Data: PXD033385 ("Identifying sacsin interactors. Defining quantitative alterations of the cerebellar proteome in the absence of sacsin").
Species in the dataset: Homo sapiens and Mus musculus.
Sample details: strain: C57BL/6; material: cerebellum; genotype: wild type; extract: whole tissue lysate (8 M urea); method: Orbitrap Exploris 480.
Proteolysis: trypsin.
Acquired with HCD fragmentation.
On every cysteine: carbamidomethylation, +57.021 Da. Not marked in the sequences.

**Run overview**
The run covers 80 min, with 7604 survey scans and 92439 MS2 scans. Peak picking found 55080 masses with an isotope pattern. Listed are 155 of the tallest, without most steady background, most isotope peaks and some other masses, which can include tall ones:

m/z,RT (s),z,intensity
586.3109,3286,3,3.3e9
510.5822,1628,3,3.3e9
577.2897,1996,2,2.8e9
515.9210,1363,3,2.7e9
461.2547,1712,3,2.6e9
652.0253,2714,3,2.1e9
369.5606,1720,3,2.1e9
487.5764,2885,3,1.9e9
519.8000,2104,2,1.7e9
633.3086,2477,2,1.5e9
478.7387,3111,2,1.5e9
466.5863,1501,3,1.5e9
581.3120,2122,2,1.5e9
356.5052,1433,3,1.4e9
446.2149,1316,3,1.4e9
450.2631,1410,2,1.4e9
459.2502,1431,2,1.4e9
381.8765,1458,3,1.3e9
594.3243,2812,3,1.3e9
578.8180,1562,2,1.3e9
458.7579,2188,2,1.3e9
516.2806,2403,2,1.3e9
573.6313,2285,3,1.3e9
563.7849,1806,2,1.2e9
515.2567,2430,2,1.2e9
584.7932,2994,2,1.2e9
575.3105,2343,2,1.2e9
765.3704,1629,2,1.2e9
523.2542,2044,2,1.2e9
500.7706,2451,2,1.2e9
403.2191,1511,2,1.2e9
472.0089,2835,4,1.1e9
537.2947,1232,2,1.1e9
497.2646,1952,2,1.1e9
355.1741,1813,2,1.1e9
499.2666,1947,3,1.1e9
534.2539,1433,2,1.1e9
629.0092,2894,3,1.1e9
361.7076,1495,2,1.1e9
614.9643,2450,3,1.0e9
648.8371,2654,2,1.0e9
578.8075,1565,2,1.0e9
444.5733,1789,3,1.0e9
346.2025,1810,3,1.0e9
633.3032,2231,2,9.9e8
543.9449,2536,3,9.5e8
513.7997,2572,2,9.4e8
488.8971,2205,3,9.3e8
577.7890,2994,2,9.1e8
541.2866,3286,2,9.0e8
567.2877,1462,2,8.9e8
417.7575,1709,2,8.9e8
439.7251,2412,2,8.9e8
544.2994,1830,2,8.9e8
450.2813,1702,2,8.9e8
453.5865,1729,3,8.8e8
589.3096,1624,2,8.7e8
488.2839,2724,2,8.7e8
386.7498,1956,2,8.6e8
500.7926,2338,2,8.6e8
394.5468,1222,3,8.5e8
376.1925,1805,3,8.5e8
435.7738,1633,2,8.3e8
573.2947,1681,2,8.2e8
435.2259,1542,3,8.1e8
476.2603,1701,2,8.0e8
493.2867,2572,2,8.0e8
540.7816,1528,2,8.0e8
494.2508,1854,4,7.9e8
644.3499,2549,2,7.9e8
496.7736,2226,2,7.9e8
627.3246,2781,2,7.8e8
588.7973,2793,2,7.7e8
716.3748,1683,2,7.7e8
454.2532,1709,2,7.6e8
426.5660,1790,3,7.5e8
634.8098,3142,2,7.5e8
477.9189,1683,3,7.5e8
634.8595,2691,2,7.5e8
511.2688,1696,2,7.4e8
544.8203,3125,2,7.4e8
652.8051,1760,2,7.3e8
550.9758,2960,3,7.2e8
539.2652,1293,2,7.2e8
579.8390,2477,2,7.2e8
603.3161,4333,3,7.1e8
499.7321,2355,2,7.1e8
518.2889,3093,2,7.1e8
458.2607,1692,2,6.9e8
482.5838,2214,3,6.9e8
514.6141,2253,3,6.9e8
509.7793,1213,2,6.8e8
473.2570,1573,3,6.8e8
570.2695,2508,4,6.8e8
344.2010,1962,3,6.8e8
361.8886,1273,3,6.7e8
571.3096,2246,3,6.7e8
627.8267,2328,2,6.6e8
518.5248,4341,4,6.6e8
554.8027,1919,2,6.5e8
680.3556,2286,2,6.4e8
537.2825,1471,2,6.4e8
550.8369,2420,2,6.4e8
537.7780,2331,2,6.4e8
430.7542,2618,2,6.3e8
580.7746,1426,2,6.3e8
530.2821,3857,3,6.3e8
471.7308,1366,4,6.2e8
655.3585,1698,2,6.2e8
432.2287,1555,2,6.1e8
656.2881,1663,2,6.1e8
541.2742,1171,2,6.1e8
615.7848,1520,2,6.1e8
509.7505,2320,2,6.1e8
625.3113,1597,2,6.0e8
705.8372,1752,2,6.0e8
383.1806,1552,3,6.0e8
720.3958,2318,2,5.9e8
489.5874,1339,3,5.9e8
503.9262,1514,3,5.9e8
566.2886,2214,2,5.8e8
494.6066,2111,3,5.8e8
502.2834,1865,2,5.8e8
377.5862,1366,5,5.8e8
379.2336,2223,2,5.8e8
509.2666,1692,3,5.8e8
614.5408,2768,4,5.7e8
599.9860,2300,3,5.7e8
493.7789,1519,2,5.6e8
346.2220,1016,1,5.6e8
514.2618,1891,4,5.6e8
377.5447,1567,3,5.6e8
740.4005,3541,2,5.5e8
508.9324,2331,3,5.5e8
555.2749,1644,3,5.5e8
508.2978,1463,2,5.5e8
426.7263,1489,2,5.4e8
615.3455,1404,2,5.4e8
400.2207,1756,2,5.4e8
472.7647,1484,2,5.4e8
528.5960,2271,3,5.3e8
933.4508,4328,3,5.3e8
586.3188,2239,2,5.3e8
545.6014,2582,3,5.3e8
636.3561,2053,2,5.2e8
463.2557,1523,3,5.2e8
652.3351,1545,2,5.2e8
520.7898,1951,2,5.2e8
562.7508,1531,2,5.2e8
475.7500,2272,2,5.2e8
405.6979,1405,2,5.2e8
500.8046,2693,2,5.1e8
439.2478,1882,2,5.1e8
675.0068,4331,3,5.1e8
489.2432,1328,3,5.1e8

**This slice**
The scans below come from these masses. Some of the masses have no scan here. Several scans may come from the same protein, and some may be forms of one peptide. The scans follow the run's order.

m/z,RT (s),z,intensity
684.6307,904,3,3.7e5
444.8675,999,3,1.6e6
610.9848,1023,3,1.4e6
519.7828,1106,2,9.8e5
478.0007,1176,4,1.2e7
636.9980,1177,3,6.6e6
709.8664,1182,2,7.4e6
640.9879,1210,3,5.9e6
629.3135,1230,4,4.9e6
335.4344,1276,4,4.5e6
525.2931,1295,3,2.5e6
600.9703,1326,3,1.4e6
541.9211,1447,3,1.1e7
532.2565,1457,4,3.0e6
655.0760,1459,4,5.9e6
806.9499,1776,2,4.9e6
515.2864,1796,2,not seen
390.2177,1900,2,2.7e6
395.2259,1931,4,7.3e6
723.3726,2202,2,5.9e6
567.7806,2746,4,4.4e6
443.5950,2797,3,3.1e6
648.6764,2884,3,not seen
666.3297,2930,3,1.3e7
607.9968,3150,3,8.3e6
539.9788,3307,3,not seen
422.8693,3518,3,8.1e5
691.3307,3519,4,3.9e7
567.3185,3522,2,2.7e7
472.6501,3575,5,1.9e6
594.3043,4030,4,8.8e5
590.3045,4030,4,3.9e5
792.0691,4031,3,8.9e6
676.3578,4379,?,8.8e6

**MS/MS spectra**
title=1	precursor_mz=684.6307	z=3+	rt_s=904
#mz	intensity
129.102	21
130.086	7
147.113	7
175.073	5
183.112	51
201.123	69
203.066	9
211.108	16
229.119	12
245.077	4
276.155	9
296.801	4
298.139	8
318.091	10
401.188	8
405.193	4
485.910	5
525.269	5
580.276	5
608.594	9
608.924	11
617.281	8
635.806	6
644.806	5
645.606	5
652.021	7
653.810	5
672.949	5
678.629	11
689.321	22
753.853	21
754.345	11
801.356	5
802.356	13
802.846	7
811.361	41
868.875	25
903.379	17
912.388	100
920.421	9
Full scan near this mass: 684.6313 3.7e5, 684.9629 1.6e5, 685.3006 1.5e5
Peak assignments:
147.113 y1 +K
276.155 y2 +E
405.193 y3 +E
920.421 y7
653.810 y10(2+) +EEK
689.321 y11(2+) +A
753.853 y12(2+) +E
811.361 y13(2+) +D
868.875 y14(2+) +D
912.388 y15(2+) +S
608.594 y15(3+)
229.119 b2 +EV
129.102 y1-H2O
130.086 y1-NH3
903.379 y7-NH3
580.276 y9-H2O(2+)
644.806 y10-H2O(2+)
802.356 y13-H2O(2+)
802.846 y13-NH3(2+)
211.108 b2-H2O
298.139 b3-H2O
201.123 a2
678.629 p-H2O(3+)
175.073 internal SD-CO
203.066 internal SD
245.077 internal DE
318.091 internal SDD
608.924 y15(3+) 13C
Proposed peptide: EVSDDEAEEKEEKEEEK
Confidence: 0.99
Could also be: none close

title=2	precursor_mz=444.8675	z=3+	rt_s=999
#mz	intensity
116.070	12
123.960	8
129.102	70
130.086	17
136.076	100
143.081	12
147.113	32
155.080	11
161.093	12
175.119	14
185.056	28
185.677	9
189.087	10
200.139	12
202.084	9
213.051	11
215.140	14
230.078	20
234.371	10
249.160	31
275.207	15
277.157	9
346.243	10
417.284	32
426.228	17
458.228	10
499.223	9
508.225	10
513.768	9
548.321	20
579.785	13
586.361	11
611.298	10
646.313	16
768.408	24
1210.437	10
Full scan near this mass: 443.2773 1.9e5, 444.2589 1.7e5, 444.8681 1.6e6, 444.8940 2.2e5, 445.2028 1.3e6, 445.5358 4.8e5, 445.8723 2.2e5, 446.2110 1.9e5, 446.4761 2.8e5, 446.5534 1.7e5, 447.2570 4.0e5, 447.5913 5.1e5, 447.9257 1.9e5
Peak assignments:
147.113 y1 +K
275.207 y2 +K
346.243 y3 +A
417.284 y4 +A
548.321 y5 +M
768.408 y7 +GY
458.228 y8(2+) +M(ox)
230.078 b2 +DN
129.102 y1-H2O
130.086 y1-NH3
426.228 y8-CH4SO(2+)
213.051 b2-NH3
202.084 a2
143.081 internal AA
161.093 internal ST-CO
189.087 internal ST
200.139 internal AK
136.076 Imm-Y
Proposed peptide: DNSTM(ox)GYMAAKK
Confidence: 0.99
Could also be: none close

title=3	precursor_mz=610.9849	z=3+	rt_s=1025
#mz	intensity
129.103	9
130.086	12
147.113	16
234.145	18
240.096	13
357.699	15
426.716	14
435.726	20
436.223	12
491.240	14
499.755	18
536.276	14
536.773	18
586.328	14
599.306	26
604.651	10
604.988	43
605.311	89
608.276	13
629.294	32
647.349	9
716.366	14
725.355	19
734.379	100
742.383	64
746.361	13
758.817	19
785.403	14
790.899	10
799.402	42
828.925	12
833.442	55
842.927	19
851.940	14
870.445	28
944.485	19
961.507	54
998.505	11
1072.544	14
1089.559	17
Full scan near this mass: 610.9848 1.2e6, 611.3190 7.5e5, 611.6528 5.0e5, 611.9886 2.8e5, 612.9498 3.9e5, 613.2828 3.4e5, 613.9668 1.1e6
Peak assignments:
147.113 y1 +K
234.145 y2 +S
647.349 y5 +QRE
734.379 y6 +S
833.442 y7 +V
961.507 y8 +Q
1089.559 y9 +Q
851.940 y14(2+)
629.294 b5
742.383 b6 +I
870.445 b7 +Q
435.726 b7(2+)
998.505 b8 +Q
499.755 b8(2+)
799.402 b13(2+)
842.927 b14(2+) +S
129.103 y1-H2O
130.086 y1-NH3
716.366 y6-H2O
944.485 y8-NH3
1072.544 y9-NH3
536.276 y9-H2O(2+)
536.773 y9-NH3(2+)
240.096 b2-NH3
725.355 b6-NH3
426.716 b7-H2O(2+)
491.240 b8-NH3(2+)
790.899 b13-NH3(2+)
604.988 p-H2O(3+)
605.311 p-NH3(3+)
Proposed peptide: QQRDTIQQVSQRESK
Confidence: 0.99
Could also be: none close

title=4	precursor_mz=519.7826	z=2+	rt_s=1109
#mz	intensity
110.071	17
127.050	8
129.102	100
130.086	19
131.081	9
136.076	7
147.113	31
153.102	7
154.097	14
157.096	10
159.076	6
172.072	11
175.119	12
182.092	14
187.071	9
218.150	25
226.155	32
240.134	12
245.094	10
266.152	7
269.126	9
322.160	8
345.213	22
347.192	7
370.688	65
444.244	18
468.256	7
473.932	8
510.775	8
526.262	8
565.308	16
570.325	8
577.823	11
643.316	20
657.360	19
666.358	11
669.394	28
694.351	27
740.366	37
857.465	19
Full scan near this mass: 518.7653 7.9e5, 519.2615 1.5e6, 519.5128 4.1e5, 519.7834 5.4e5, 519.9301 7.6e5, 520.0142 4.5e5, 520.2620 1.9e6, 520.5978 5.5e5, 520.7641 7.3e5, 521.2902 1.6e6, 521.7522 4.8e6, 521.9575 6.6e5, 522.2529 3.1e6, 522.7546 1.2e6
Peak assignments:
147.113 y1 +K
345.213 y3 +PT
570.325 y6 +GPA
657.360 y7 +S
269.126 b3 +QAS(-h2o)
526.262 b6 +ISG
694.351 b8 +PA
129.102 y1-H2O
130.086 y1-NH3
182.092 b2-H2O
666.358 a8
510.775 p-H2O(2+)
266.152 internal PAP
Proposed peptide: QAS(-h2o)ISGPAPTK
Confidence: 0.40
Could also be: none close

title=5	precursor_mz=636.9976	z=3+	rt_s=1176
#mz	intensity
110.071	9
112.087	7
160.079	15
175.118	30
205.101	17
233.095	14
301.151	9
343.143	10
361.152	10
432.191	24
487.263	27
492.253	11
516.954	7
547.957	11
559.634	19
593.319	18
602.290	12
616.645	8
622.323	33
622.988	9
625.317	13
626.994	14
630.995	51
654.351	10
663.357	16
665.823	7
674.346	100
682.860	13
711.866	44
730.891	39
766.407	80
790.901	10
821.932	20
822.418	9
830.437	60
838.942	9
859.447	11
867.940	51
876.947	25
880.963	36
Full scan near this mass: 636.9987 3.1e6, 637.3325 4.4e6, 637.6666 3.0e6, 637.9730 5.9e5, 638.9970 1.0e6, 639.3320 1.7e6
Peak assignments:
175.118 y1 +R
487.263 y5
602.290 y6 +D
492.253 y9(2+) +PQR
682.860 y12(2+) +PRQ
838.942 y15(2+) +QAL
559.634 y15(3+)
593.319 y16(3+) +T
233.095 b2 +MT
361.152 b3 +Q
432.191 b4 +A
654.351 b11(2+)
711.866 b12(2+) +D
790.901 b14(2+) +AS
867.940 b16(2+) +PG
674.346 y12-NH3(2+)
730.891 y13-NH3(2+)
766.407 y14-NH3(2+)
880.963 y16-NH3(2+)
343.143 b3-H2O
205.101 a2
630.995 p-H2O(3+)
301.151 internal TQA
112.087 Imm-R-NH3
Proposed peptide: MTQALPRQPQRDASPGR
Confidence: 0.99
Could also be: none close

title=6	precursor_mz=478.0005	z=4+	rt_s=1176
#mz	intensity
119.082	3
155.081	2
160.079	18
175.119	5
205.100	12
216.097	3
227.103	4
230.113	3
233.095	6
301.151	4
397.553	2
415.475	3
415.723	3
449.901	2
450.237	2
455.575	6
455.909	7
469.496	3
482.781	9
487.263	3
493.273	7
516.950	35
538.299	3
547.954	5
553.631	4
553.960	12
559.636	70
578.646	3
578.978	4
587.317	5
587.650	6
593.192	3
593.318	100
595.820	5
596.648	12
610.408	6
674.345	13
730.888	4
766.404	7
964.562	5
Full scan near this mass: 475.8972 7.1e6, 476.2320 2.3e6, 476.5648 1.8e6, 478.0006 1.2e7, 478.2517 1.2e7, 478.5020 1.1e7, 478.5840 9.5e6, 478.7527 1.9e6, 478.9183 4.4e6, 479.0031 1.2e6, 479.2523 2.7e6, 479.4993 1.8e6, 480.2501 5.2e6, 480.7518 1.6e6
Same neutral mass as scan 5, in a different charge state and at about the same time. Recurring here: scan 5's b2, y1, y5, y15(3+) and y16(3+).
Peak assignments:
175.119 y1 +R
487.263 y5
455.575 y12(3+)
493.273 y13(3+) +L
516.950 y14(3+) +A
559.636 y15(3+) +Q
593.318 y16(3+) +T
233.095 b2 +MT
674.345 y12-NH3(2+)
730.888 y13-NH3(2+)
766.404 y14-NH3(2+)
205.100 a2
155.081 internal PG
230.113 internal TQ
301.151 internal TQA
455.909 y12(3+) 13C
Proposed peptide: MTQALPRQPQRDASPGR
Confidence: 0.90
Could also be: none close

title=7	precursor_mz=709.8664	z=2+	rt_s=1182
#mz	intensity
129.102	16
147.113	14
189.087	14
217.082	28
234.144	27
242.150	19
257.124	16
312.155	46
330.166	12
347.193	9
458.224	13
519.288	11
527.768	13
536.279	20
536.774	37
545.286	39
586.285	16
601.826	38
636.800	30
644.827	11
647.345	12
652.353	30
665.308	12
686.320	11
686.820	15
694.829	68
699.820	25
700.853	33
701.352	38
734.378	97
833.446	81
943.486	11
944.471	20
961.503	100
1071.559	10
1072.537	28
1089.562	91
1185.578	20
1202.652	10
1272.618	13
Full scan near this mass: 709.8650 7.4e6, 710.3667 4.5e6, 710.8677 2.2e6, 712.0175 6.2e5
Relative to scan 3, this peptide measures about 412.21 Da lighter. Recurring here: that scan's y1, y2, y5, y6, y7, y8 and y9. Moved by the same mass: that scan's b5 to 217.082 (b2 here), b6 to 330.166 (b3 here), b7 to 458.224 (b4 here), b8 to 586.285 (b5 here).
Peak assignments:
147.113 y1 +K
234.144 y2 +S
519.288 y4 +RE
647.345 y5 +Q
734.378 y6 +S
833.446 y7 +V
961.503 y8 +Q
1089.562 y9 +Q
545.286 y9(2+)
1202.652 y10 +I
601.826 y10(2+)
652.353 y11(2+) +T
217.082 b2 +DT
330.166 b3 +I
458.224 b4 +Q
586.285 b5 +Q
1185.578 b10
1272.618 b11 +S
129.102 y1-H2O
943.486 y8-H2O
944.471 y8-NH3
1071.559 y9-H2O
1072.537 y9-NH3
536.279 y9-H2O(2+)
536.774 y9-NH3(2+)
312.155 b3-H2O
189.087 a2
700.853 p-H2O(2+)
701.352 p-NH3(2+)
242.150 internal IQ
257.124 internal QQ
Proposed peptide: DTIQQVSQRESK
Confidence: 0.99
Could also be: none close

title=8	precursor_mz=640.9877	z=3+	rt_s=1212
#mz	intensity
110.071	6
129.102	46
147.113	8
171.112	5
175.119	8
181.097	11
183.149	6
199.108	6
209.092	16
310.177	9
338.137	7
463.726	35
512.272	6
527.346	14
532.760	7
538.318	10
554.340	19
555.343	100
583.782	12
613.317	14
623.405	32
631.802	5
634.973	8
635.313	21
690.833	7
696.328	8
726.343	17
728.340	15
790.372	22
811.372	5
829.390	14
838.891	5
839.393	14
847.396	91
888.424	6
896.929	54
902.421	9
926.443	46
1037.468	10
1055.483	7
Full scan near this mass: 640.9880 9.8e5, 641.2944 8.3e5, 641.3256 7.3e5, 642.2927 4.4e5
Peak assignments:
175.119 y1 +R
696.328 y5
811.372 y6 +D
583.782 y9(2+) +RAQ
690.833 y11(2+) +VD
726.343 y12(2+) +A
790.372 y13(2+) +Q
847.396 y14(2+) +N
896.929 y15(2+) +V
613.317 b11(2+)
838.891 y14-NH3(2+)
888.424 y15-NH3(2+)
635.313 p-NH3(3+)
Proposed peptide: KVNQAVDRAQDEYTQR
Confidence: 0.99
Could also be: none close
Likely also present: EPEPTDTTTYK, 2+, precursor 641.29. Ions: y1 147.113, y2 310.177, y4 512.272, y6 728.340, y7 829.390, y8 926.443, y9 1055.483

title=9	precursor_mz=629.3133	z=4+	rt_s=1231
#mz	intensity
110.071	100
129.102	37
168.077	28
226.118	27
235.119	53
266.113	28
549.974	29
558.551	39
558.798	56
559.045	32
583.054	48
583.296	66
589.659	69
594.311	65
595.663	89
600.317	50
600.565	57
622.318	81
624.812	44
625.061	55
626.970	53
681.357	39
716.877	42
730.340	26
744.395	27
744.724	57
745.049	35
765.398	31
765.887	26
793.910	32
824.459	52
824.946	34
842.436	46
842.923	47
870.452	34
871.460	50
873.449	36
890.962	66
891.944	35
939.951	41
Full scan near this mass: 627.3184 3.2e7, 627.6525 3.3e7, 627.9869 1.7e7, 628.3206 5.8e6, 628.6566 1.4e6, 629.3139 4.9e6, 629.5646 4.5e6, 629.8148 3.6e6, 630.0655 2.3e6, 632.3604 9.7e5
Peak assignments:
730.340 y14(2+)
939.951 y19(2+)
626.970 y19(3+)
681.357 y14-H3PO4(2+)
716.877 y15-H3PO4(2+)
765.398 y16-H3PO4(2+)
793.910 y17-H3PO4(2+)
842.436 y18-H3PO4(2+)
890.962 y19-H3PO4(2+)
168.077 b2-H2O
266.113 b3-NH3
870.452 b9-NH3
824.946 b17-NH3(2+)
624.812 p-H2O(4+)
625.061 p-NH3(4+)
226.118 internal GPA
Proposed peptide: QGPPQKPPGPAGPTRQAS(ph)QAGPGPR
Confidence: 0.65
Could also be: QGPPQKPPGPAGPT(ph)RQASQAGPGPR, probability 0.15
The site of the modification is ambiguous.

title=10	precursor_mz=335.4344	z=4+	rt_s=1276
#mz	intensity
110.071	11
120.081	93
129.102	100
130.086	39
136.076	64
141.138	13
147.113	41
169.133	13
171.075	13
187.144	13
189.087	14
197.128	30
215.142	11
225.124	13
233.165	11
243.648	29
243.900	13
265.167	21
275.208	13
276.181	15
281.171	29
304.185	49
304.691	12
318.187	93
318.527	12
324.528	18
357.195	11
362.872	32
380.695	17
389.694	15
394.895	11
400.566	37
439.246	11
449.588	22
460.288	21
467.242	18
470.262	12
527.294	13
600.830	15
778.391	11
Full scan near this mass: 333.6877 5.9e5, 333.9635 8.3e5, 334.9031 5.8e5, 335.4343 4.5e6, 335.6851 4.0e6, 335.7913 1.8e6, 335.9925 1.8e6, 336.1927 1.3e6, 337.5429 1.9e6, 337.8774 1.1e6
Peak assignments:
147.113 y1 +K
275.208 y2 +K
460.288 y4 +GQ
281.171 y5(2+) +T
467.242 b3 +RFY
778.391 b6 +T(-h2o)ID
389.694 b6(2+)
129.102 y1-H2O
130.086 y1-NH3
380.695 b6-H2O(2+)
276.181 a2
439.246 a3
120.081 Imm-F
136.076 Imm-Y
Proposed peptide: RFYT(-h2o)IDTGQKK
Confidence: 0.60
Could also be: RFYTID(-h2o)TGQKK, probability 0.25
The site of the modification is ambiguous.

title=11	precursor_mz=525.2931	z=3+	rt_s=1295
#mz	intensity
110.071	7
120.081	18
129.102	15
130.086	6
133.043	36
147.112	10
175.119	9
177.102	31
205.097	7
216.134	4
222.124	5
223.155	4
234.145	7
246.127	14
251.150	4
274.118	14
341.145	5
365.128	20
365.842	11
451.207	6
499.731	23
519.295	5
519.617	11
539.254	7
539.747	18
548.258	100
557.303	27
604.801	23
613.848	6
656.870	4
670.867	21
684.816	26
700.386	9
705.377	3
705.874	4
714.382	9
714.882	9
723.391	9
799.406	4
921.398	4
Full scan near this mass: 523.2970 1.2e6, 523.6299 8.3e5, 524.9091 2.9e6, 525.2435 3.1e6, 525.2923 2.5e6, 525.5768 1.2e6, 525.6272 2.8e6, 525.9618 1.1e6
Peak assignments:
147.112 y1 +K
234.145 y2 +S
557.303 b9(2+)
613.848 b10(2+) +I
670.867 b11(2+) +N
714.382 b12(2+) +S
129.102 y1-H2O
130.086 y1-NH3
216.134 y2-H2O
700.386 y12-H2O(2+)
705.377 b12-H2O(2+)
705.874 b12-NH3(2+)
519.617 p-NH3(3+)
714.882 b12(2+) 13C
Proposed peptide: RLQITTREDINSK
Confidence: 0.90
Could also be: none close

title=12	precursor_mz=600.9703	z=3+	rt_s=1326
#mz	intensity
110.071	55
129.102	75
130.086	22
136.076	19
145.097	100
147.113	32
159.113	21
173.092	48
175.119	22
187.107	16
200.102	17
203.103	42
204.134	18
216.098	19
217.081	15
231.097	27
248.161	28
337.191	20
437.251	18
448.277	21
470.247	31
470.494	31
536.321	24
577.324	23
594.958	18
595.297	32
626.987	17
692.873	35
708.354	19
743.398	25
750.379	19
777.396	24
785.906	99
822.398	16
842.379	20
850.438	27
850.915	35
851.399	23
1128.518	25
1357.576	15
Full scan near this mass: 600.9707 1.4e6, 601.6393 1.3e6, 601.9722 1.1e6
Peak assignments:
175.119 y1 +R
437.251 y3 +VY
536.321 y4 +V
337.191 y5(2+) +H
692.873 y12(2+)
750.379 y13(2+) +D
785.906 y14(2+) +A
850.438 y15(2+) +E
231.097 b2 +TE
1128.518 b11
777.396 y14-NH3(2+)
203.103 a2
594.958 p-H2O(3+)
595.297 p-NH3(3+)
110.071 Imm-H
136.076 Imm-Y
Proposed peptide: TEADGRVVEGNHVVYR
Confidence: 0.99
Could also be: none close

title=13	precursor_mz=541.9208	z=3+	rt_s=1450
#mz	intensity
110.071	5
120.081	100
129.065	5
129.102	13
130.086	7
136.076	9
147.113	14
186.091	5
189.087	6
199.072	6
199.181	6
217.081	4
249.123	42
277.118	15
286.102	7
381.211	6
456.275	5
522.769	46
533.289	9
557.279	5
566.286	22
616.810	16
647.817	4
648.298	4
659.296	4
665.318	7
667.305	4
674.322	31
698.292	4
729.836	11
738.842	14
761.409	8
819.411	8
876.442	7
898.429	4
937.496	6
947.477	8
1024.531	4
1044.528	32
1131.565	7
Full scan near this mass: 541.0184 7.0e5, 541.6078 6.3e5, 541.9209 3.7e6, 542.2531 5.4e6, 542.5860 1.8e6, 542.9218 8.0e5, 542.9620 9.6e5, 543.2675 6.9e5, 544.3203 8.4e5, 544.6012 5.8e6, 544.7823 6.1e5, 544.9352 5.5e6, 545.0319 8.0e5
Peak assignments:
147.113 y1 +K
761.409 y6
381.211 y6(2+)
876.442 y7 +D
947.477 y8 +A
1044.528 y9 +P
522.769 y9(2+)
1131.565 y10 +S
566.286 y10(2+)
616.810 y11(2+) +T
674.322 y12(2+) +D
738.842 y13(2+) +E
277.118 b2 +FE
129.102 y1-H2O
130.086 y1-NH3
557.279 y10-H2O(2+)
665.318 y12-H2O(2+)
729.836 y13-H2O(2+)
249.123 a2
189.087 internal TS
199.072 internal DT-H2O
217.081 internal DT
120.081 Imm-F
Proposed peptide: FEDTSPADERLSEK
Confidence: 0.99
Could also be: none close

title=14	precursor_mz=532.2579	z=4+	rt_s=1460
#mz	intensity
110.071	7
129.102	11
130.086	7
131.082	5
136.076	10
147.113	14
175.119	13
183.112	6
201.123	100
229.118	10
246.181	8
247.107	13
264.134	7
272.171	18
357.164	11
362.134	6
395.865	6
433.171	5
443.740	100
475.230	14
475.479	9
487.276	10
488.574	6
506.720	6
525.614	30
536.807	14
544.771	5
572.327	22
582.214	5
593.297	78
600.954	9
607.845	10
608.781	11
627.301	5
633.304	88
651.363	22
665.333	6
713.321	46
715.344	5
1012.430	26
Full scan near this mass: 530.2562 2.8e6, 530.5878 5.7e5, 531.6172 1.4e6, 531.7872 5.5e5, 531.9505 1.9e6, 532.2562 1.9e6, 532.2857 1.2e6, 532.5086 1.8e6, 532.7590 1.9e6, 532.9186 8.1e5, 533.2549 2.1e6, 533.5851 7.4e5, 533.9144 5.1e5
Peak assignments:
175.119 y1 +R
443.740 y7(2+)
544.771 y9(2+) +SD
593.297 y10(2+) +P
395.865 y10(3+)
600.954 y15(3+)
633.304 y16(3+) +P
475.230 y16(4+)
229.118 b2 +DL
201.123 a2
713.321 internal PNRTED
475.479 y16(4+) 13C
Proposed peptide: DLPNRTEDPSDPERTVER
Confidence: 0.90
Could also be: none close

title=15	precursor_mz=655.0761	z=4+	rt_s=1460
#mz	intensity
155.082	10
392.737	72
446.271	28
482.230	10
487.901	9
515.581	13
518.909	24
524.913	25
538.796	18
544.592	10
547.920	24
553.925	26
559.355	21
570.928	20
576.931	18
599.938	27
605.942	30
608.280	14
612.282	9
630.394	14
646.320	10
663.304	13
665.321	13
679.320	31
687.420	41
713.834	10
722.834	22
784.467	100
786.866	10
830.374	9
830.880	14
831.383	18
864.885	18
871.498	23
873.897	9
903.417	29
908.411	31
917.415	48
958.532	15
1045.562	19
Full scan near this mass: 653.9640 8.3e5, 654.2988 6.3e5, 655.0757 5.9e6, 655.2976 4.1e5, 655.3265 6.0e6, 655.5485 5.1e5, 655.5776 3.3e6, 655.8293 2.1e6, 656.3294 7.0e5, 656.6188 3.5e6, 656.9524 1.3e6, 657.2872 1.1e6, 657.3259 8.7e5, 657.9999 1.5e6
Peak assignments:
446.271 y4
559.355 y5 +L
630.394 y6 +A
687.420 y7 +G
784.467 y8 +P
392.737 y8(2+)
871.498 y9 +S
958.532 y10 +S
1045.562 y11 +S
608.280 b5
679.320 b6 +A
722.834 b14(2+)
482.230 b14(3+)
786.866 b15(2+) +Q
524.913 b15(3+)
553.925 b16(3+) +S
873.897 b17(2+) +S
917.415 b18(2+) +S
663.304 b20(3+) +PG
713.834 b14-H2O(2+)
864.885 b17-H2O(2+)
908.411 b18-H2O(2+)
155.082 internal PG
Proposed peptide: (pyro)-QPQRDASPGRGSHSQSSSPGALTLGR
Confidence: 0.90
Could also be: none close

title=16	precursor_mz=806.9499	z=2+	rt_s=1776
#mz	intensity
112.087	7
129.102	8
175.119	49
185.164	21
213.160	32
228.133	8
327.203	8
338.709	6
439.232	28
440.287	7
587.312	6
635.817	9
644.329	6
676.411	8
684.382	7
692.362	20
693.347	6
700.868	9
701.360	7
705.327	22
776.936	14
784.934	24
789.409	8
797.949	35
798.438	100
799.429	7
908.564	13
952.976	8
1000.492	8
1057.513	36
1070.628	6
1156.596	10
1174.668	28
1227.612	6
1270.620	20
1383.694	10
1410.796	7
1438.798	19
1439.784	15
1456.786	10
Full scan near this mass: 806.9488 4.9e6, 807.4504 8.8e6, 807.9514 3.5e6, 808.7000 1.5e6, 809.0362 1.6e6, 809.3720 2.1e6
Peak assignments:
175.119 y1 +R
439.232 y3 +TY
705.327 y5 +HE
587.312 y10(2+)
644.329 y11(2+) +N
700.868 y12(2+) +I
213.160 b2 +IV
440.287 b4 +IN
908.564 b9
1174.668 b11 +HE
1438.798 b13 +TY
1000.492 y8-NH3
1057.513 y9-NH3
1156.596 y10-NH3
1270.620 y11-NH3
635.817 y11-NH3(2+)
1383.694 y12-NH3
692.362 y12-NH3(2+)
185.164 a2
797.949 p-H2O(2+)
798.438 p-NH3(2+)
228.133 internal IN
327.203 internal VIN
112.087 Imm-R-NH3
Proposed peptide: IVINVGGVRHETYR
Confidence: 0.90
Could also be: none close

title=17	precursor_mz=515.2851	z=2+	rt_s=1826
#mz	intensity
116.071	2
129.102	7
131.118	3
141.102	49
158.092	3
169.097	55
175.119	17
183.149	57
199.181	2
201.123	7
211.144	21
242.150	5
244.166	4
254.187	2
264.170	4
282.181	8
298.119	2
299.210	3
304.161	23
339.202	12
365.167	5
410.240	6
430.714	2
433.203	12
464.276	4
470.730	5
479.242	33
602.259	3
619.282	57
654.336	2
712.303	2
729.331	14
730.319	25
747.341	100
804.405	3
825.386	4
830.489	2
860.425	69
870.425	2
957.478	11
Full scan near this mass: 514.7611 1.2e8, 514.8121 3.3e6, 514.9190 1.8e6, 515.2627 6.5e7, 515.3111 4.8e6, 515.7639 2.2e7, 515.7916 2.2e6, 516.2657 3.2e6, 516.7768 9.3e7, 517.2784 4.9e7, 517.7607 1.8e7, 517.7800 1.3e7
Peak assignments: none made
Proposed peptide: no peptide assigned
Several fragments fit a peptide of similar m/z: APIQWEER, 2+, precursor 514.76. Ions: b2 169.097, y1 175.119, b3 282.181, y2 304.161, b4 410.240, y3 433.203, y4 619.282, y5 747.341, y6 860.425, y7 957.478

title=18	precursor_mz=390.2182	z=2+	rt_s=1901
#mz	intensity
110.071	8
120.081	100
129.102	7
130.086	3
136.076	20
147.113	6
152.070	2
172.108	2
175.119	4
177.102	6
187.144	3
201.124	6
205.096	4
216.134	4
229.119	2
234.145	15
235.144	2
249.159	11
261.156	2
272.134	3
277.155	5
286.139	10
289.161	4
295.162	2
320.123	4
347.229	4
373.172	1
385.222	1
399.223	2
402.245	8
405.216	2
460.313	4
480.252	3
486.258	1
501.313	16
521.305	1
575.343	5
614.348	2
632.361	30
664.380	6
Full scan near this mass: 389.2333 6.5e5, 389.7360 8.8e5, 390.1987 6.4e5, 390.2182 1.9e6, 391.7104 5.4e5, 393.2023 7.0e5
Peak assignments:
147.113 y1 +K
234.145 y2 +S
347.229 y3 +I
460.313 y4 +L
575.343 y5 +D
632.361 y6 +G
205.096 b2 +FG
320.123 b3 +D
129.102 y1-H2O
130.086 y1-NH3
216.134 y2-H2O
614.348 y6-H2O
177.102 a2
201.124 internal IS
229.119 internal DL
286.139 internal GDL
399.223 internal GDLI
120.081 Imm-F
Proposed peptide: FGDLISK
Confidence: 0.99
Could also be: none close

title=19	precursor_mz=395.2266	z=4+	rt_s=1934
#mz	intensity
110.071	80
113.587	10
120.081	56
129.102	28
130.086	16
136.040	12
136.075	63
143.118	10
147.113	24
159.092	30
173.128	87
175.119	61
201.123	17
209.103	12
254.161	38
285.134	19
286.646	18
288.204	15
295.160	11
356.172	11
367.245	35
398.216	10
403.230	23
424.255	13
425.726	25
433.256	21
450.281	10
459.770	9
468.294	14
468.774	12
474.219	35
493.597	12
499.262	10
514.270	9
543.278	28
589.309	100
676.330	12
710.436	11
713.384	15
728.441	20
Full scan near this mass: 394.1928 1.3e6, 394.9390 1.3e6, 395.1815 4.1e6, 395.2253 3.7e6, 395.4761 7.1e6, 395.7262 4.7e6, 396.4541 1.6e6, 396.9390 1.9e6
Peak assignments:
147.113 y1 +K
543.278 y5
713.384 y7 +AV
425.726 y8(2+) +H
499.262 y9(2+) +F
254.161 b2 +RP
367.245 b3 +L
468.294 b4 +T
728.441 b6 +LF
433.256 b7(2+) +H
468.774 b8(2+) +A
129.102 y1-H2O
130.086 y1-NH3
175.119 b3-H2O(2+)
450.281 b4-H2O
710.436 b6-H2O
424.255 b7-H2O(2+)
459.770 b8-H2O(2+)
209.103 internal HA
285.134 internal FH
356.172 internal FHA
398.216 internal LFH
110.071 Imm-H
120.081 Imm-F
Proposed peptide: RPLTLFHAVPST(-h2o)EK
Confidence: 0.45
Could also be: RPLTLFHAVPS(-h2o)TEK, probability 0.25; RPLTLFHAVPSTE(-h2o)K, probability 0.15
The site of the modification is ambiguous.

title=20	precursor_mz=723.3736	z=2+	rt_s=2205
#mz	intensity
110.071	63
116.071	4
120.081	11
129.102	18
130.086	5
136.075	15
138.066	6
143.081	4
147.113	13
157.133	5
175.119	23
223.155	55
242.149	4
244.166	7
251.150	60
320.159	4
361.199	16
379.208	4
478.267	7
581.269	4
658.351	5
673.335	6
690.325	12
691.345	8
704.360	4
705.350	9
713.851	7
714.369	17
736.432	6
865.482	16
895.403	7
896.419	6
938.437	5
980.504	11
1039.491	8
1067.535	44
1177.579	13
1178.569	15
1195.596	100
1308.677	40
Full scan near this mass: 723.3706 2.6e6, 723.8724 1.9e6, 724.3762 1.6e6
Peak assignments:
175.119 y1 +R
736.432 y6
865.482 y7 +E
980.504 y8 +D
1067.535 y9 +S
1195.596 y10 +Q
1308.677 y11 +L
251.150 b2 +HL
379.208 b3 +Q
581.269 b5 +SD
1177.579 y10-H2O
1178.569 y10-NH3
361.199 b3-H2O
1039.491 b9-H2O
223.155 a2
714.369 p-H2O(2+)
242.149 internal LQ
110.071 Imm-H
136.075 Imm-Y
Proposed peptide: HLQSDEYALLTR
Confidence: 0.99
Could also be: none close

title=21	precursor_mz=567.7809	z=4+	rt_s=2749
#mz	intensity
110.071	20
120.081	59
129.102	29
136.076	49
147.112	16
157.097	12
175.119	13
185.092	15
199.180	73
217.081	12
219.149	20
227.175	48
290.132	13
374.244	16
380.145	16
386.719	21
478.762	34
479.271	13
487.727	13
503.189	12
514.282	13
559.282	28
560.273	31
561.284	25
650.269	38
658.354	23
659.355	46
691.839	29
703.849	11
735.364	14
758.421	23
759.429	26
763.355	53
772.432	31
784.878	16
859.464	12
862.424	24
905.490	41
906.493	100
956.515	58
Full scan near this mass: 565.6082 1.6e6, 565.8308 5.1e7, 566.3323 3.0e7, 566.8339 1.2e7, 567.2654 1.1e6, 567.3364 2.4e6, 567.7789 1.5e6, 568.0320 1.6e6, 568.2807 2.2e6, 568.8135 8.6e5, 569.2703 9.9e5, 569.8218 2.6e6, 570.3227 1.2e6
Peak assignments:
147.112 y1 +K
772.432 y7
386.719 y7(2+)
859.464 y8 +S
956.515 y9 +P
478.762 y9(2+)
514.282 y10(2+) +A
703.849 y13(2+) +TDY
650.269 b5
763.355 b6 +L
862.424 b7 +V
129.102 y1-H2O
658.354 y6-NH3
735.364 a6
380.145 internal TDY
120.081 Imm-F
136.076 Imm-Y
Proposed peptide: DRACFLVTDYAPSPDGSIRK
Confidence: 0.90
Could also be: none close

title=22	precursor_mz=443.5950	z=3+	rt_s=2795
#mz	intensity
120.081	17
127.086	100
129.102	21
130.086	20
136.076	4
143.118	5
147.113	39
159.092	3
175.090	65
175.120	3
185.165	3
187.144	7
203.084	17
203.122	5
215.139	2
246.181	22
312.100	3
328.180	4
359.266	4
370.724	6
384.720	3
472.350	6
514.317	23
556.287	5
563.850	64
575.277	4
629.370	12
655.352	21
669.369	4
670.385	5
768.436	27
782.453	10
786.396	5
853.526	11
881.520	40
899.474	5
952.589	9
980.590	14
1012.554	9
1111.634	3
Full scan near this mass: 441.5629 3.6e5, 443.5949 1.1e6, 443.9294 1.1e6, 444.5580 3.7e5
Peak assignments:
147.113 y1 +K
246.181 y2 +V
359.266 y3 +L
472.350 y4 +L
514.317 y9(2+)
563.850 y10(2+) +V
629.370 y11(2+) +M
203.084 b2 +AM
129.102 y1-H2O
130.086 y1-NH3
952.589 y8-H2O
175.090 a2
Proposed peptide: AMVGRLNDLLVK
Confidence: 0.99
Could also be: none close

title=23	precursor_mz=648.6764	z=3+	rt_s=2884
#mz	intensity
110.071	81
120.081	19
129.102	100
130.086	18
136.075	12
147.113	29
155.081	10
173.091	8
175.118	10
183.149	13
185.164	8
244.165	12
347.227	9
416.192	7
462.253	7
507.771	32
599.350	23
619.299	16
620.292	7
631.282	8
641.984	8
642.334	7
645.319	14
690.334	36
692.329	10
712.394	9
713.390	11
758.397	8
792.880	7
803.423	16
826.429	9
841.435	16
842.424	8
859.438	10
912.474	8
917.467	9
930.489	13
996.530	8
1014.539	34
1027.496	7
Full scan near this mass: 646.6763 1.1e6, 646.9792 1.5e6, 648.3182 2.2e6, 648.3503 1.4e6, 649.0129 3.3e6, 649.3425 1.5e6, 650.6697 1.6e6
Peak assignments:
147.113 y1 +K
599.350 y7
713.390 y8 +N
917.467 y10 +GF
1014.539 y11 +P
507.771 y11(2+)
645.319 b6
758.397 b7 +I
859.438 b8 +T
930.489 b9 +A
129.102 y1-H2O
130.086 y1-NH3
841.435 b8-H2O
842.424 b8-NH3
912.474 b9-H2O
826.429 b17-H2O(2+)
416.192 internal PGFN
120.081 Imm-F
Proposed peptide: KSQSVDITAPGFNPLGGAGK
Confidence: 0.90
Could also be: none close

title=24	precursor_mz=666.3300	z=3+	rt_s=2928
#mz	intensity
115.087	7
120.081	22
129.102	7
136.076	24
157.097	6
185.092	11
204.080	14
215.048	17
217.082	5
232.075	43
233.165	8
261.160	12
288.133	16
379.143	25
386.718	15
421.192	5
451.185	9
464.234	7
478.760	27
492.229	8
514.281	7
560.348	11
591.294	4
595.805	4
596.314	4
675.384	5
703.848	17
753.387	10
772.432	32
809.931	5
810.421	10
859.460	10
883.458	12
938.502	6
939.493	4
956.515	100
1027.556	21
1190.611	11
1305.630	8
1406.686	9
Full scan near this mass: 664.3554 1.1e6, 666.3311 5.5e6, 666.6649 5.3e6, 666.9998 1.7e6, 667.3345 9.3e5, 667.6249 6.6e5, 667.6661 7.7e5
Against scan 21, the neutral mass is about 271.13 Da lighter. Recurring here: scan 21's y7, y7(2+), y8, y9, y9(2+), y10(2+) and y13(2+). Shifted by that mass: that scan's b5 to 379.143 (b3 here), b6 to 492.229 (b4 here), b7 to 591.294 (b5 here).
Peak assignments:
560.348 y5
675.384 y6 +D
772.432 y7 +P
386.718 y7(2+)
859.460 y8 +S
956.515 y9 +P
478.760 y9(2+)
1027.556 y10 +A
514.281 y10(2+)
1190.611 y11 +Y
595.805 y11(2+)
1305.630 y12 +D
1406.686 y13 +T
703.848 y13(2+)
753.387 y14(2+) +V
809.931 y15(2+) +L
883.458 y16(2+) +F
232.075 b2 +AC
379.143 b3 +F
492.229 b4 +L
591.294 b5 +V
129.102 y1-H2O
938.502 y9-H2O
939.493 y9-NH3
204.080 a2
464.234 a4
157.097 internal PS-CO
185.092 internal PS
217.082 internal TD
233.165 internal FL-CO
261.160 internal FL
421.192 internal CFL
451.185 internal TDYA
120.081 Imm-F
136.076 Imm-Y
Proposed peptide: ACFLVTDYAPSPDGSIRK
Confidence: 0.99
Could also be: none close

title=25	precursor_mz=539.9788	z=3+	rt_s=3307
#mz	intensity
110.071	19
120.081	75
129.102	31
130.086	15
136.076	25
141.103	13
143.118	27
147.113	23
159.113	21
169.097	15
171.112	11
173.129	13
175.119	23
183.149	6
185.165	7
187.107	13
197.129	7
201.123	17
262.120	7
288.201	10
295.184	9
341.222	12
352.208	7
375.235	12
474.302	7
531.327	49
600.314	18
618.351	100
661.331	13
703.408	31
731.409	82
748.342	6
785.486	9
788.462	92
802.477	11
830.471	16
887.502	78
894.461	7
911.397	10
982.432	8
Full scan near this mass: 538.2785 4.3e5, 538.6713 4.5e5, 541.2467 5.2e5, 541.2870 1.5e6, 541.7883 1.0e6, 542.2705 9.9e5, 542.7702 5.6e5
Peak assignments:
175.119 y1 +R
288.201 y2 +L
375.235 y3 +S
474.302 y4 +V
531.327 y5 +G
618.351 y6 +S
788.462 y8 +GL
731.409 b7
830.471 b8 +V
887.502 b9 +G
600.314 b6-H2O
703.408 a7
802.477 a8
143.118 internal GL-CO
159.113 internal VS-CO
169.097 internal VS-H2O
171.112 internal GL
173.129 internal SL-CO
187.107 internal VS
201.123 internal SL
Proposed peptide: SRSLSSIVGLSGVSLR
Confidence: 0.99
Could also be: none close

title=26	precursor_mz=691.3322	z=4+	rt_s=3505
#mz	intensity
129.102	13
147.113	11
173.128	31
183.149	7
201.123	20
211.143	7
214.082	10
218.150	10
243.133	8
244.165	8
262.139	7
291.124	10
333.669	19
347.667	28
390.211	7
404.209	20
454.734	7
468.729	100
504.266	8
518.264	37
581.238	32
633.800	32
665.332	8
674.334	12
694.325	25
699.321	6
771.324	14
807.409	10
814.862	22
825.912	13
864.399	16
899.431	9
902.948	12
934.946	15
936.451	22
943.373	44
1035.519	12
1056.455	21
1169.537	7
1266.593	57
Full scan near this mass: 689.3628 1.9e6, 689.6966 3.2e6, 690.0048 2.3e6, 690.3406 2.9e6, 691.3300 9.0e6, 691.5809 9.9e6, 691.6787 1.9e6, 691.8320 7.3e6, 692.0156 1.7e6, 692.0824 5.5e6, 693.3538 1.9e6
Peak assignments:
147.113 y1 +K
262.139 y2 +D
771.324 y6
943.373 y8 +GD
1056.455 y9 +I
1169.537 y10 +L
1266.593 y11 +P
633.800 y11(2+)
699.321 y12(2+) +M
814.862 y15(2+) +GSS
864.399 y16(2+) +V
581.238 b5
291.124 b5(2+)
694.325 b6 +I
347.667 b6(2+)
807.409 b7 +I
404.209 b7(2+)
936.451 b8 +E
468.729 b8(2+)
1035.519 b9 +V
518.264 b9(2+)
129.102 y1-H2O
214.082 b4-NH3(2+)
674.334 b13-H2O(2+)
183.149 internal PL-CO
211.143 internal PL
243.133 internal IE
Proposed peptide: DGRDHIIEVVGSSMPLIGDHQDEDK
Confidence: 0.99
Could also be: none close

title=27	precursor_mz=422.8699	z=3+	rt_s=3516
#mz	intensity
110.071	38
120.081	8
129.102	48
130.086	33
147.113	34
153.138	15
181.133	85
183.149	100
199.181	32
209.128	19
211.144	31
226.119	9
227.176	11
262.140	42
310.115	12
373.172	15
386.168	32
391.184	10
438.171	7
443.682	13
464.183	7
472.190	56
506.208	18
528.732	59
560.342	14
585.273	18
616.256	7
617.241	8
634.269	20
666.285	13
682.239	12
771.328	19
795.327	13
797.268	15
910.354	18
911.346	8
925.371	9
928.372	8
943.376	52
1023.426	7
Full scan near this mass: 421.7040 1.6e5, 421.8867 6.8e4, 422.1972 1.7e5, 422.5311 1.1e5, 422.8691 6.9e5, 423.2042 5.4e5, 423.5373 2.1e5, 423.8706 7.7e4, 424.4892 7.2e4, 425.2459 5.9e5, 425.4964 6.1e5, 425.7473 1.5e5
Against scan 26, this peptide measures about 1495.71 Da lighter. The two peak together, so the shorter may have broken off the longer in the ion source. Shared peaks include that scan's y1, y2, y6 and y8.
Peak assignments:
147.113 y1 +K
262.140 y2 +D
391.184 y3 +E
506.208 y4 +D
634.269 y5 +Q
771.328 y6 +H
386.168 y6(2+)
443.682 y7(2+) +D
943.376 y8 +G
472.190 y8(2+)
528.732 y9(2+) +I
585.273 y10(2+) +L
211.144 b2 +PL
129.102 y1-H2O
130.086 y1-NH3
373.172 y3-H2O
616.256 y5-H2O
617.241 y5-NH3
925.371 y8-H2O
183.149 a2
199.181 internal LI-CO
227.176 internal LI
310.115 internal GDH
438.171 internal GDHQ
110.071 Imm-H
Proposed peptide: PLIGDHQDEDK
Confidence: 0.99
Could also be: none close

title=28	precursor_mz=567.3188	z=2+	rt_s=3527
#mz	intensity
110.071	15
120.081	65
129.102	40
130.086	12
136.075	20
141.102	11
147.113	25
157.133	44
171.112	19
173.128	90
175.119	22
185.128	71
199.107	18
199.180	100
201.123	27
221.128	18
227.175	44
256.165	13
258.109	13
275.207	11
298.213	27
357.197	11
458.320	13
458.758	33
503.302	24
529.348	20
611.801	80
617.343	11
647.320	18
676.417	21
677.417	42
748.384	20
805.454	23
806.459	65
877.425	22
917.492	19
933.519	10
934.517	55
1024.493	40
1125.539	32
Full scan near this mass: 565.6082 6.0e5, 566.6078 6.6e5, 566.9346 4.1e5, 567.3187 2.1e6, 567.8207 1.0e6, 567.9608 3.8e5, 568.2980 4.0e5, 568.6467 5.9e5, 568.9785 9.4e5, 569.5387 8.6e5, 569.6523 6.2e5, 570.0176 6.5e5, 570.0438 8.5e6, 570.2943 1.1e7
Peak assignments:
175.119 y1 +R
529.348 y5
676.417 y6 +F
805.454 y7 +E
933.519 y8 +Q
201.123 b2 +SL
173.128 a2
120.081 Imm-F
Proposed peptide: SLQEFAAVLR
Confidence: 0.99
Could also be: none close

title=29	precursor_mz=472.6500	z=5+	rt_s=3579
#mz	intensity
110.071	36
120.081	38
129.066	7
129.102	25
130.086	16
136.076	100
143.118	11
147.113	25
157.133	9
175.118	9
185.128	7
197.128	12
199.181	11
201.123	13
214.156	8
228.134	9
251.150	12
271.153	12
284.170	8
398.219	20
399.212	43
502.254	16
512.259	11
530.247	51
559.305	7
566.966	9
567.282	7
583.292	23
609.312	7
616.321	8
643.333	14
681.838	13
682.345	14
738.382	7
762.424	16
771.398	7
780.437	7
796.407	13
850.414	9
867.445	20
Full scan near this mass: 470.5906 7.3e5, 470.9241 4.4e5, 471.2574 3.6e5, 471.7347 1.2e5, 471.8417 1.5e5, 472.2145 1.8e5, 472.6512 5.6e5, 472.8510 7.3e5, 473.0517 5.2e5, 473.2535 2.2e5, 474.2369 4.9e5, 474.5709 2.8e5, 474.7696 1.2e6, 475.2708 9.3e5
Peak assignments:
147.113 y1 +K
284.170 y2 +H
398.219 y3 +N
512.259 y4 +N
583.292 y5 +A
796.407 y7 +NV
867.445 y8 +A
559.305 y10(2+) +HL
616.321 y11(2+) +N
681.838 y12(2+) +M
738.382 y13(2+) +L
271.153 b2 +NR
399.212 b3 +Q
530.247 b4 +M
643.333 b5 +L
771.398 b6 +Q
129.102 y1-H2O
130.086 y1-NH3
850.414 y8-NH3
502.254 a4
157.133 internal LA-CO
185.128 internal LA
251.150 internal HL
110.071 Imm-H
682.345 y12(2+) 13C
Proposed peptide: NRQMLQLLMNHLANVANNHK
Confidence: 0.99
Could also be: none close

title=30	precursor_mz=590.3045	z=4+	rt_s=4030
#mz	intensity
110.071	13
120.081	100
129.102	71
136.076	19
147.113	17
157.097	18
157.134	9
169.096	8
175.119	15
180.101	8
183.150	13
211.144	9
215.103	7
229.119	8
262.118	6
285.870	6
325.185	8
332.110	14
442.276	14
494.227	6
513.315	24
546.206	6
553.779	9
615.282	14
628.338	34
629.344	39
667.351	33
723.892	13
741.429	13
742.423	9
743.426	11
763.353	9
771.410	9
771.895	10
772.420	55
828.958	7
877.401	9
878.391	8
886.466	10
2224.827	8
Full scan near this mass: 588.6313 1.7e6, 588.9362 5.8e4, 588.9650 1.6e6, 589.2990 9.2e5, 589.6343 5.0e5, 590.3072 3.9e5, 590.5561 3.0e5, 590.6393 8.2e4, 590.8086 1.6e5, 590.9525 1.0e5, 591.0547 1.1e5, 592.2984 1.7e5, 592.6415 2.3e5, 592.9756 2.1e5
Peak assignments:
147.113 y1 +K
553.779 y9(2+)
667.351 y11(2+) +NI
723.892 y12(2+) +L
772.420 y13(2+) +P
828.958 y14(2+) +L
886.466 y15(2+) +D
157.097 b2 +GV
129.102 a2
325.185 internal PLN
332.110 internal DSE
Proposed peptide: GVVDSEDLPLNISREMLQQSK
Confidence: 0.90
Could also be: none close

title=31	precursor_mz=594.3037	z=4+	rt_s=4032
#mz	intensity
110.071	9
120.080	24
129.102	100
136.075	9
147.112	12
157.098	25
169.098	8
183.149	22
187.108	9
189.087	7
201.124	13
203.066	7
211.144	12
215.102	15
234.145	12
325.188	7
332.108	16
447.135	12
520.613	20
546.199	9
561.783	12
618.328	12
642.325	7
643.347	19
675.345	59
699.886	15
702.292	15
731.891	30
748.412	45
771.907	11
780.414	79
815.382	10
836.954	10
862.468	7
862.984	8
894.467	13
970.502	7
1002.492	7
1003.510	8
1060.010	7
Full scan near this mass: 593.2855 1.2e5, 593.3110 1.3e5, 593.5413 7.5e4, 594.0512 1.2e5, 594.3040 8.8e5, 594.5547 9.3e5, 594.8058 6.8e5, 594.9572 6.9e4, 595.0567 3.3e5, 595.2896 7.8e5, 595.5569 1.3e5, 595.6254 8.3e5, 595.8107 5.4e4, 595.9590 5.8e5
Relative to scan 30, this peptide measures about 16.00 Da heavier. Shared peaks include that scan's b2 and y1. Moved by the same mass, divided by the ion's charge: scan 30's y9(2+) to 561.783, y11(2+) to 675.345, y12(2+) to 731.891, y13(2+) to 780.414, y14(2+) to 836.954.
Peak assignments:
147.112 y1 +K
234.145 y2 +S
561.783 y9(2+)
618.328 y10(2+) +I
675.345 y11(2+) +N
731.891 y12(2+) +L
780.414 y13(2+) +P
520.613 y13(3+)
836.954 y14(2+) +L
894.467 y15(2+) +D
1002.492 y17(2+) +SE
1060.010 y18(2+) +D
157.098 b2 +GV
702.292 b7
815.382 b8 +L
643.347 y11-CH4SO(2+)
699.886 y12-CH4SO(2+)
748.412 y13-CH4SO(2+)
771.907 y13-NH3(2+)
862.468 y15-CH4SO(2+)
970.502 y17-CH4SO(2+)
129.102 a2
183.149 internal LP-CO
187.108 internal VD-CO
201.124 internal IS
203.066 internal DS
211.144 internal LP
215.102 internal VD
325.188 internal PLN
332.108 internal DSE
447.135 internal DSED
Proposed peptide: GVVDSEDLPLNISREM(ox)LQQSK
Confidence: 0.99
Could also be: none close

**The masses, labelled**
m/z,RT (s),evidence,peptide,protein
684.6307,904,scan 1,EVSDDEAEEKEEKEEEK,Hsp90aa1
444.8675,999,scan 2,DNSTM(ox)GYMAAKK,Hsp90aa1
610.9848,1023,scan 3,QQRDTIQQVSQRESK,Oxr1
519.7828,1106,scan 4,QAS(-h2o)ISGPAPTK (only a guess),"Syn1, if the peptide is right"
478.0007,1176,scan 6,MTQALPRQPQRDASPGR,Syn1
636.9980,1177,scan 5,MTQALPRQPQRDASPGR,Syn1
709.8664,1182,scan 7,DTIQQVSQRESK,Oxr1
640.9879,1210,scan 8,KVNQAVDRAQDEYTQR,Sv2c
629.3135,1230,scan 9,QGPPQKPPGPAGPTRQAS(ph)QAGPGPR (uncertain),"Syn1, if the peptide is right"
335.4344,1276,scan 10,RFYT(-h2o)IDTGQKK (site uncertain),Oxr1
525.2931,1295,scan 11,RLQITTREDINSK,Oxr1
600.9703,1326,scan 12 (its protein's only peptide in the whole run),TEADGRVVEGNHVVYR,Cyth3 (rests on one peptide)
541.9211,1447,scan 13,FEDTSPADERLSEK,Trap1
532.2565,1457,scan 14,DLPNRTEDPSDPERTVER,Ryr2
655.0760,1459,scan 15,(pyro)-QPQRDASPGRGSHSQSSSPGALTLGR,Syn1
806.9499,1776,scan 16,IVINVGGVRHETYR,Kcnc3
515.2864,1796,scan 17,no label,-
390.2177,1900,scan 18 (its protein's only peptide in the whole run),FGDLISK,Slc4a3 (rests on one peptide)
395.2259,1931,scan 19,RPLTLFHAVPST(-h2o)EK (site uncertain),Arhgap26
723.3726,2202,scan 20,HLQSDEYALLTR,Sv2c
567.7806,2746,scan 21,DRACFLVTDYAPSPDGSIRK,Kcnc3
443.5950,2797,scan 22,AMVGRLNDLLVK,Trap1
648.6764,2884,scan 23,KSQSVDITAPGFNPLGGAGK,Oxr1
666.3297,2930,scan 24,ACFLVTDYAPSPDGSIRK,Kcnc3
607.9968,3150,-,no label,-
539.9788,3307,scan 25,SRSLSSIVGLSGVSLR,Kcnc3
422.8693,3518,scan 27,PLIGDHQDEDK,Syn1
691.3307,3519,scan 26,DGRDHIIEVVGSSMPLIGDHQDEDK,Syn1
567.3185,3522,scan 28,SLQEFAAVLR,Arhgap26
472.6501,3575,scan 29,NRQMLQLLMNHLANVANNHK,Arhgap26
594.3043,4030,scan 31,GVVDSEDLPLNISREM(ox)LQQSK,Hsp90aa1 (or a close relative)
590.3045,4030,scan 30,GVVDSEDLPLNISREMLQQSK,Hsp90aa1 (or a close relative)
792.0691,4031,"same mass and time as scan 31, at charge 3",GVVDSEDLPLNISREM(ox)LQQSK,Hsp90aa1 (or a close relative)
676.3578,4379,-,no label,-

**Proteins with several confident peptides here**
- Scans 1, 2, 30 and 31: 3 peptides of Heat shock protein HSP 90-alpha (Hsp90aa1, P07901). These scans cover residues 229-245, 388-408 and 622-633 of its 733 residues. 1 of the peptides could also come from a close relative.
- Scans 3, 7, 10, 11 and 23: 5 peptides of Oxidation resistance protein 1 (Oxr1, Q4KMM3). These scans cover residues 12-31, 69-79, 509-523 and 670-682 of its 866 residues.
- Scans 5, 6, 15, 26 and 27: 4 peptides of Synapsin-1 (Syn1, O88935). These scans cover residues 379-403 and 414-446 of its 706 residues. Scans 4 and 9 may belong here too.
- Scans 8 and 20: 2 peptides of Synaptic vesicle glycoprotein 2C (Sv2c, Q69ZS6). These scans cover residues 29-44 and 460-471 of its 727 residues.
- Scans 13 and 22: 2 peptides of Heat shock protein 75 kDa, mitochondrial (Trap1, Q9CQN1). These scans cover residues 566-579 and 690-701 of its 706 residues.
- Scans 16, 21, 24 and 25: 4 peptides of Voltage-gated potassium channel KCNC3 (Kcnc3, Q63959). These scans cover residues 92-105, 705-724 and 729-744 of its 769 residues.
- Scans 19, 28 and 29: 3 peptides of Rho GTPase-activating protein 26 (Arhgap26, Q6ZQ82). These scans cover residues 86-95, 500-519 and 599-612 of its 814 residues.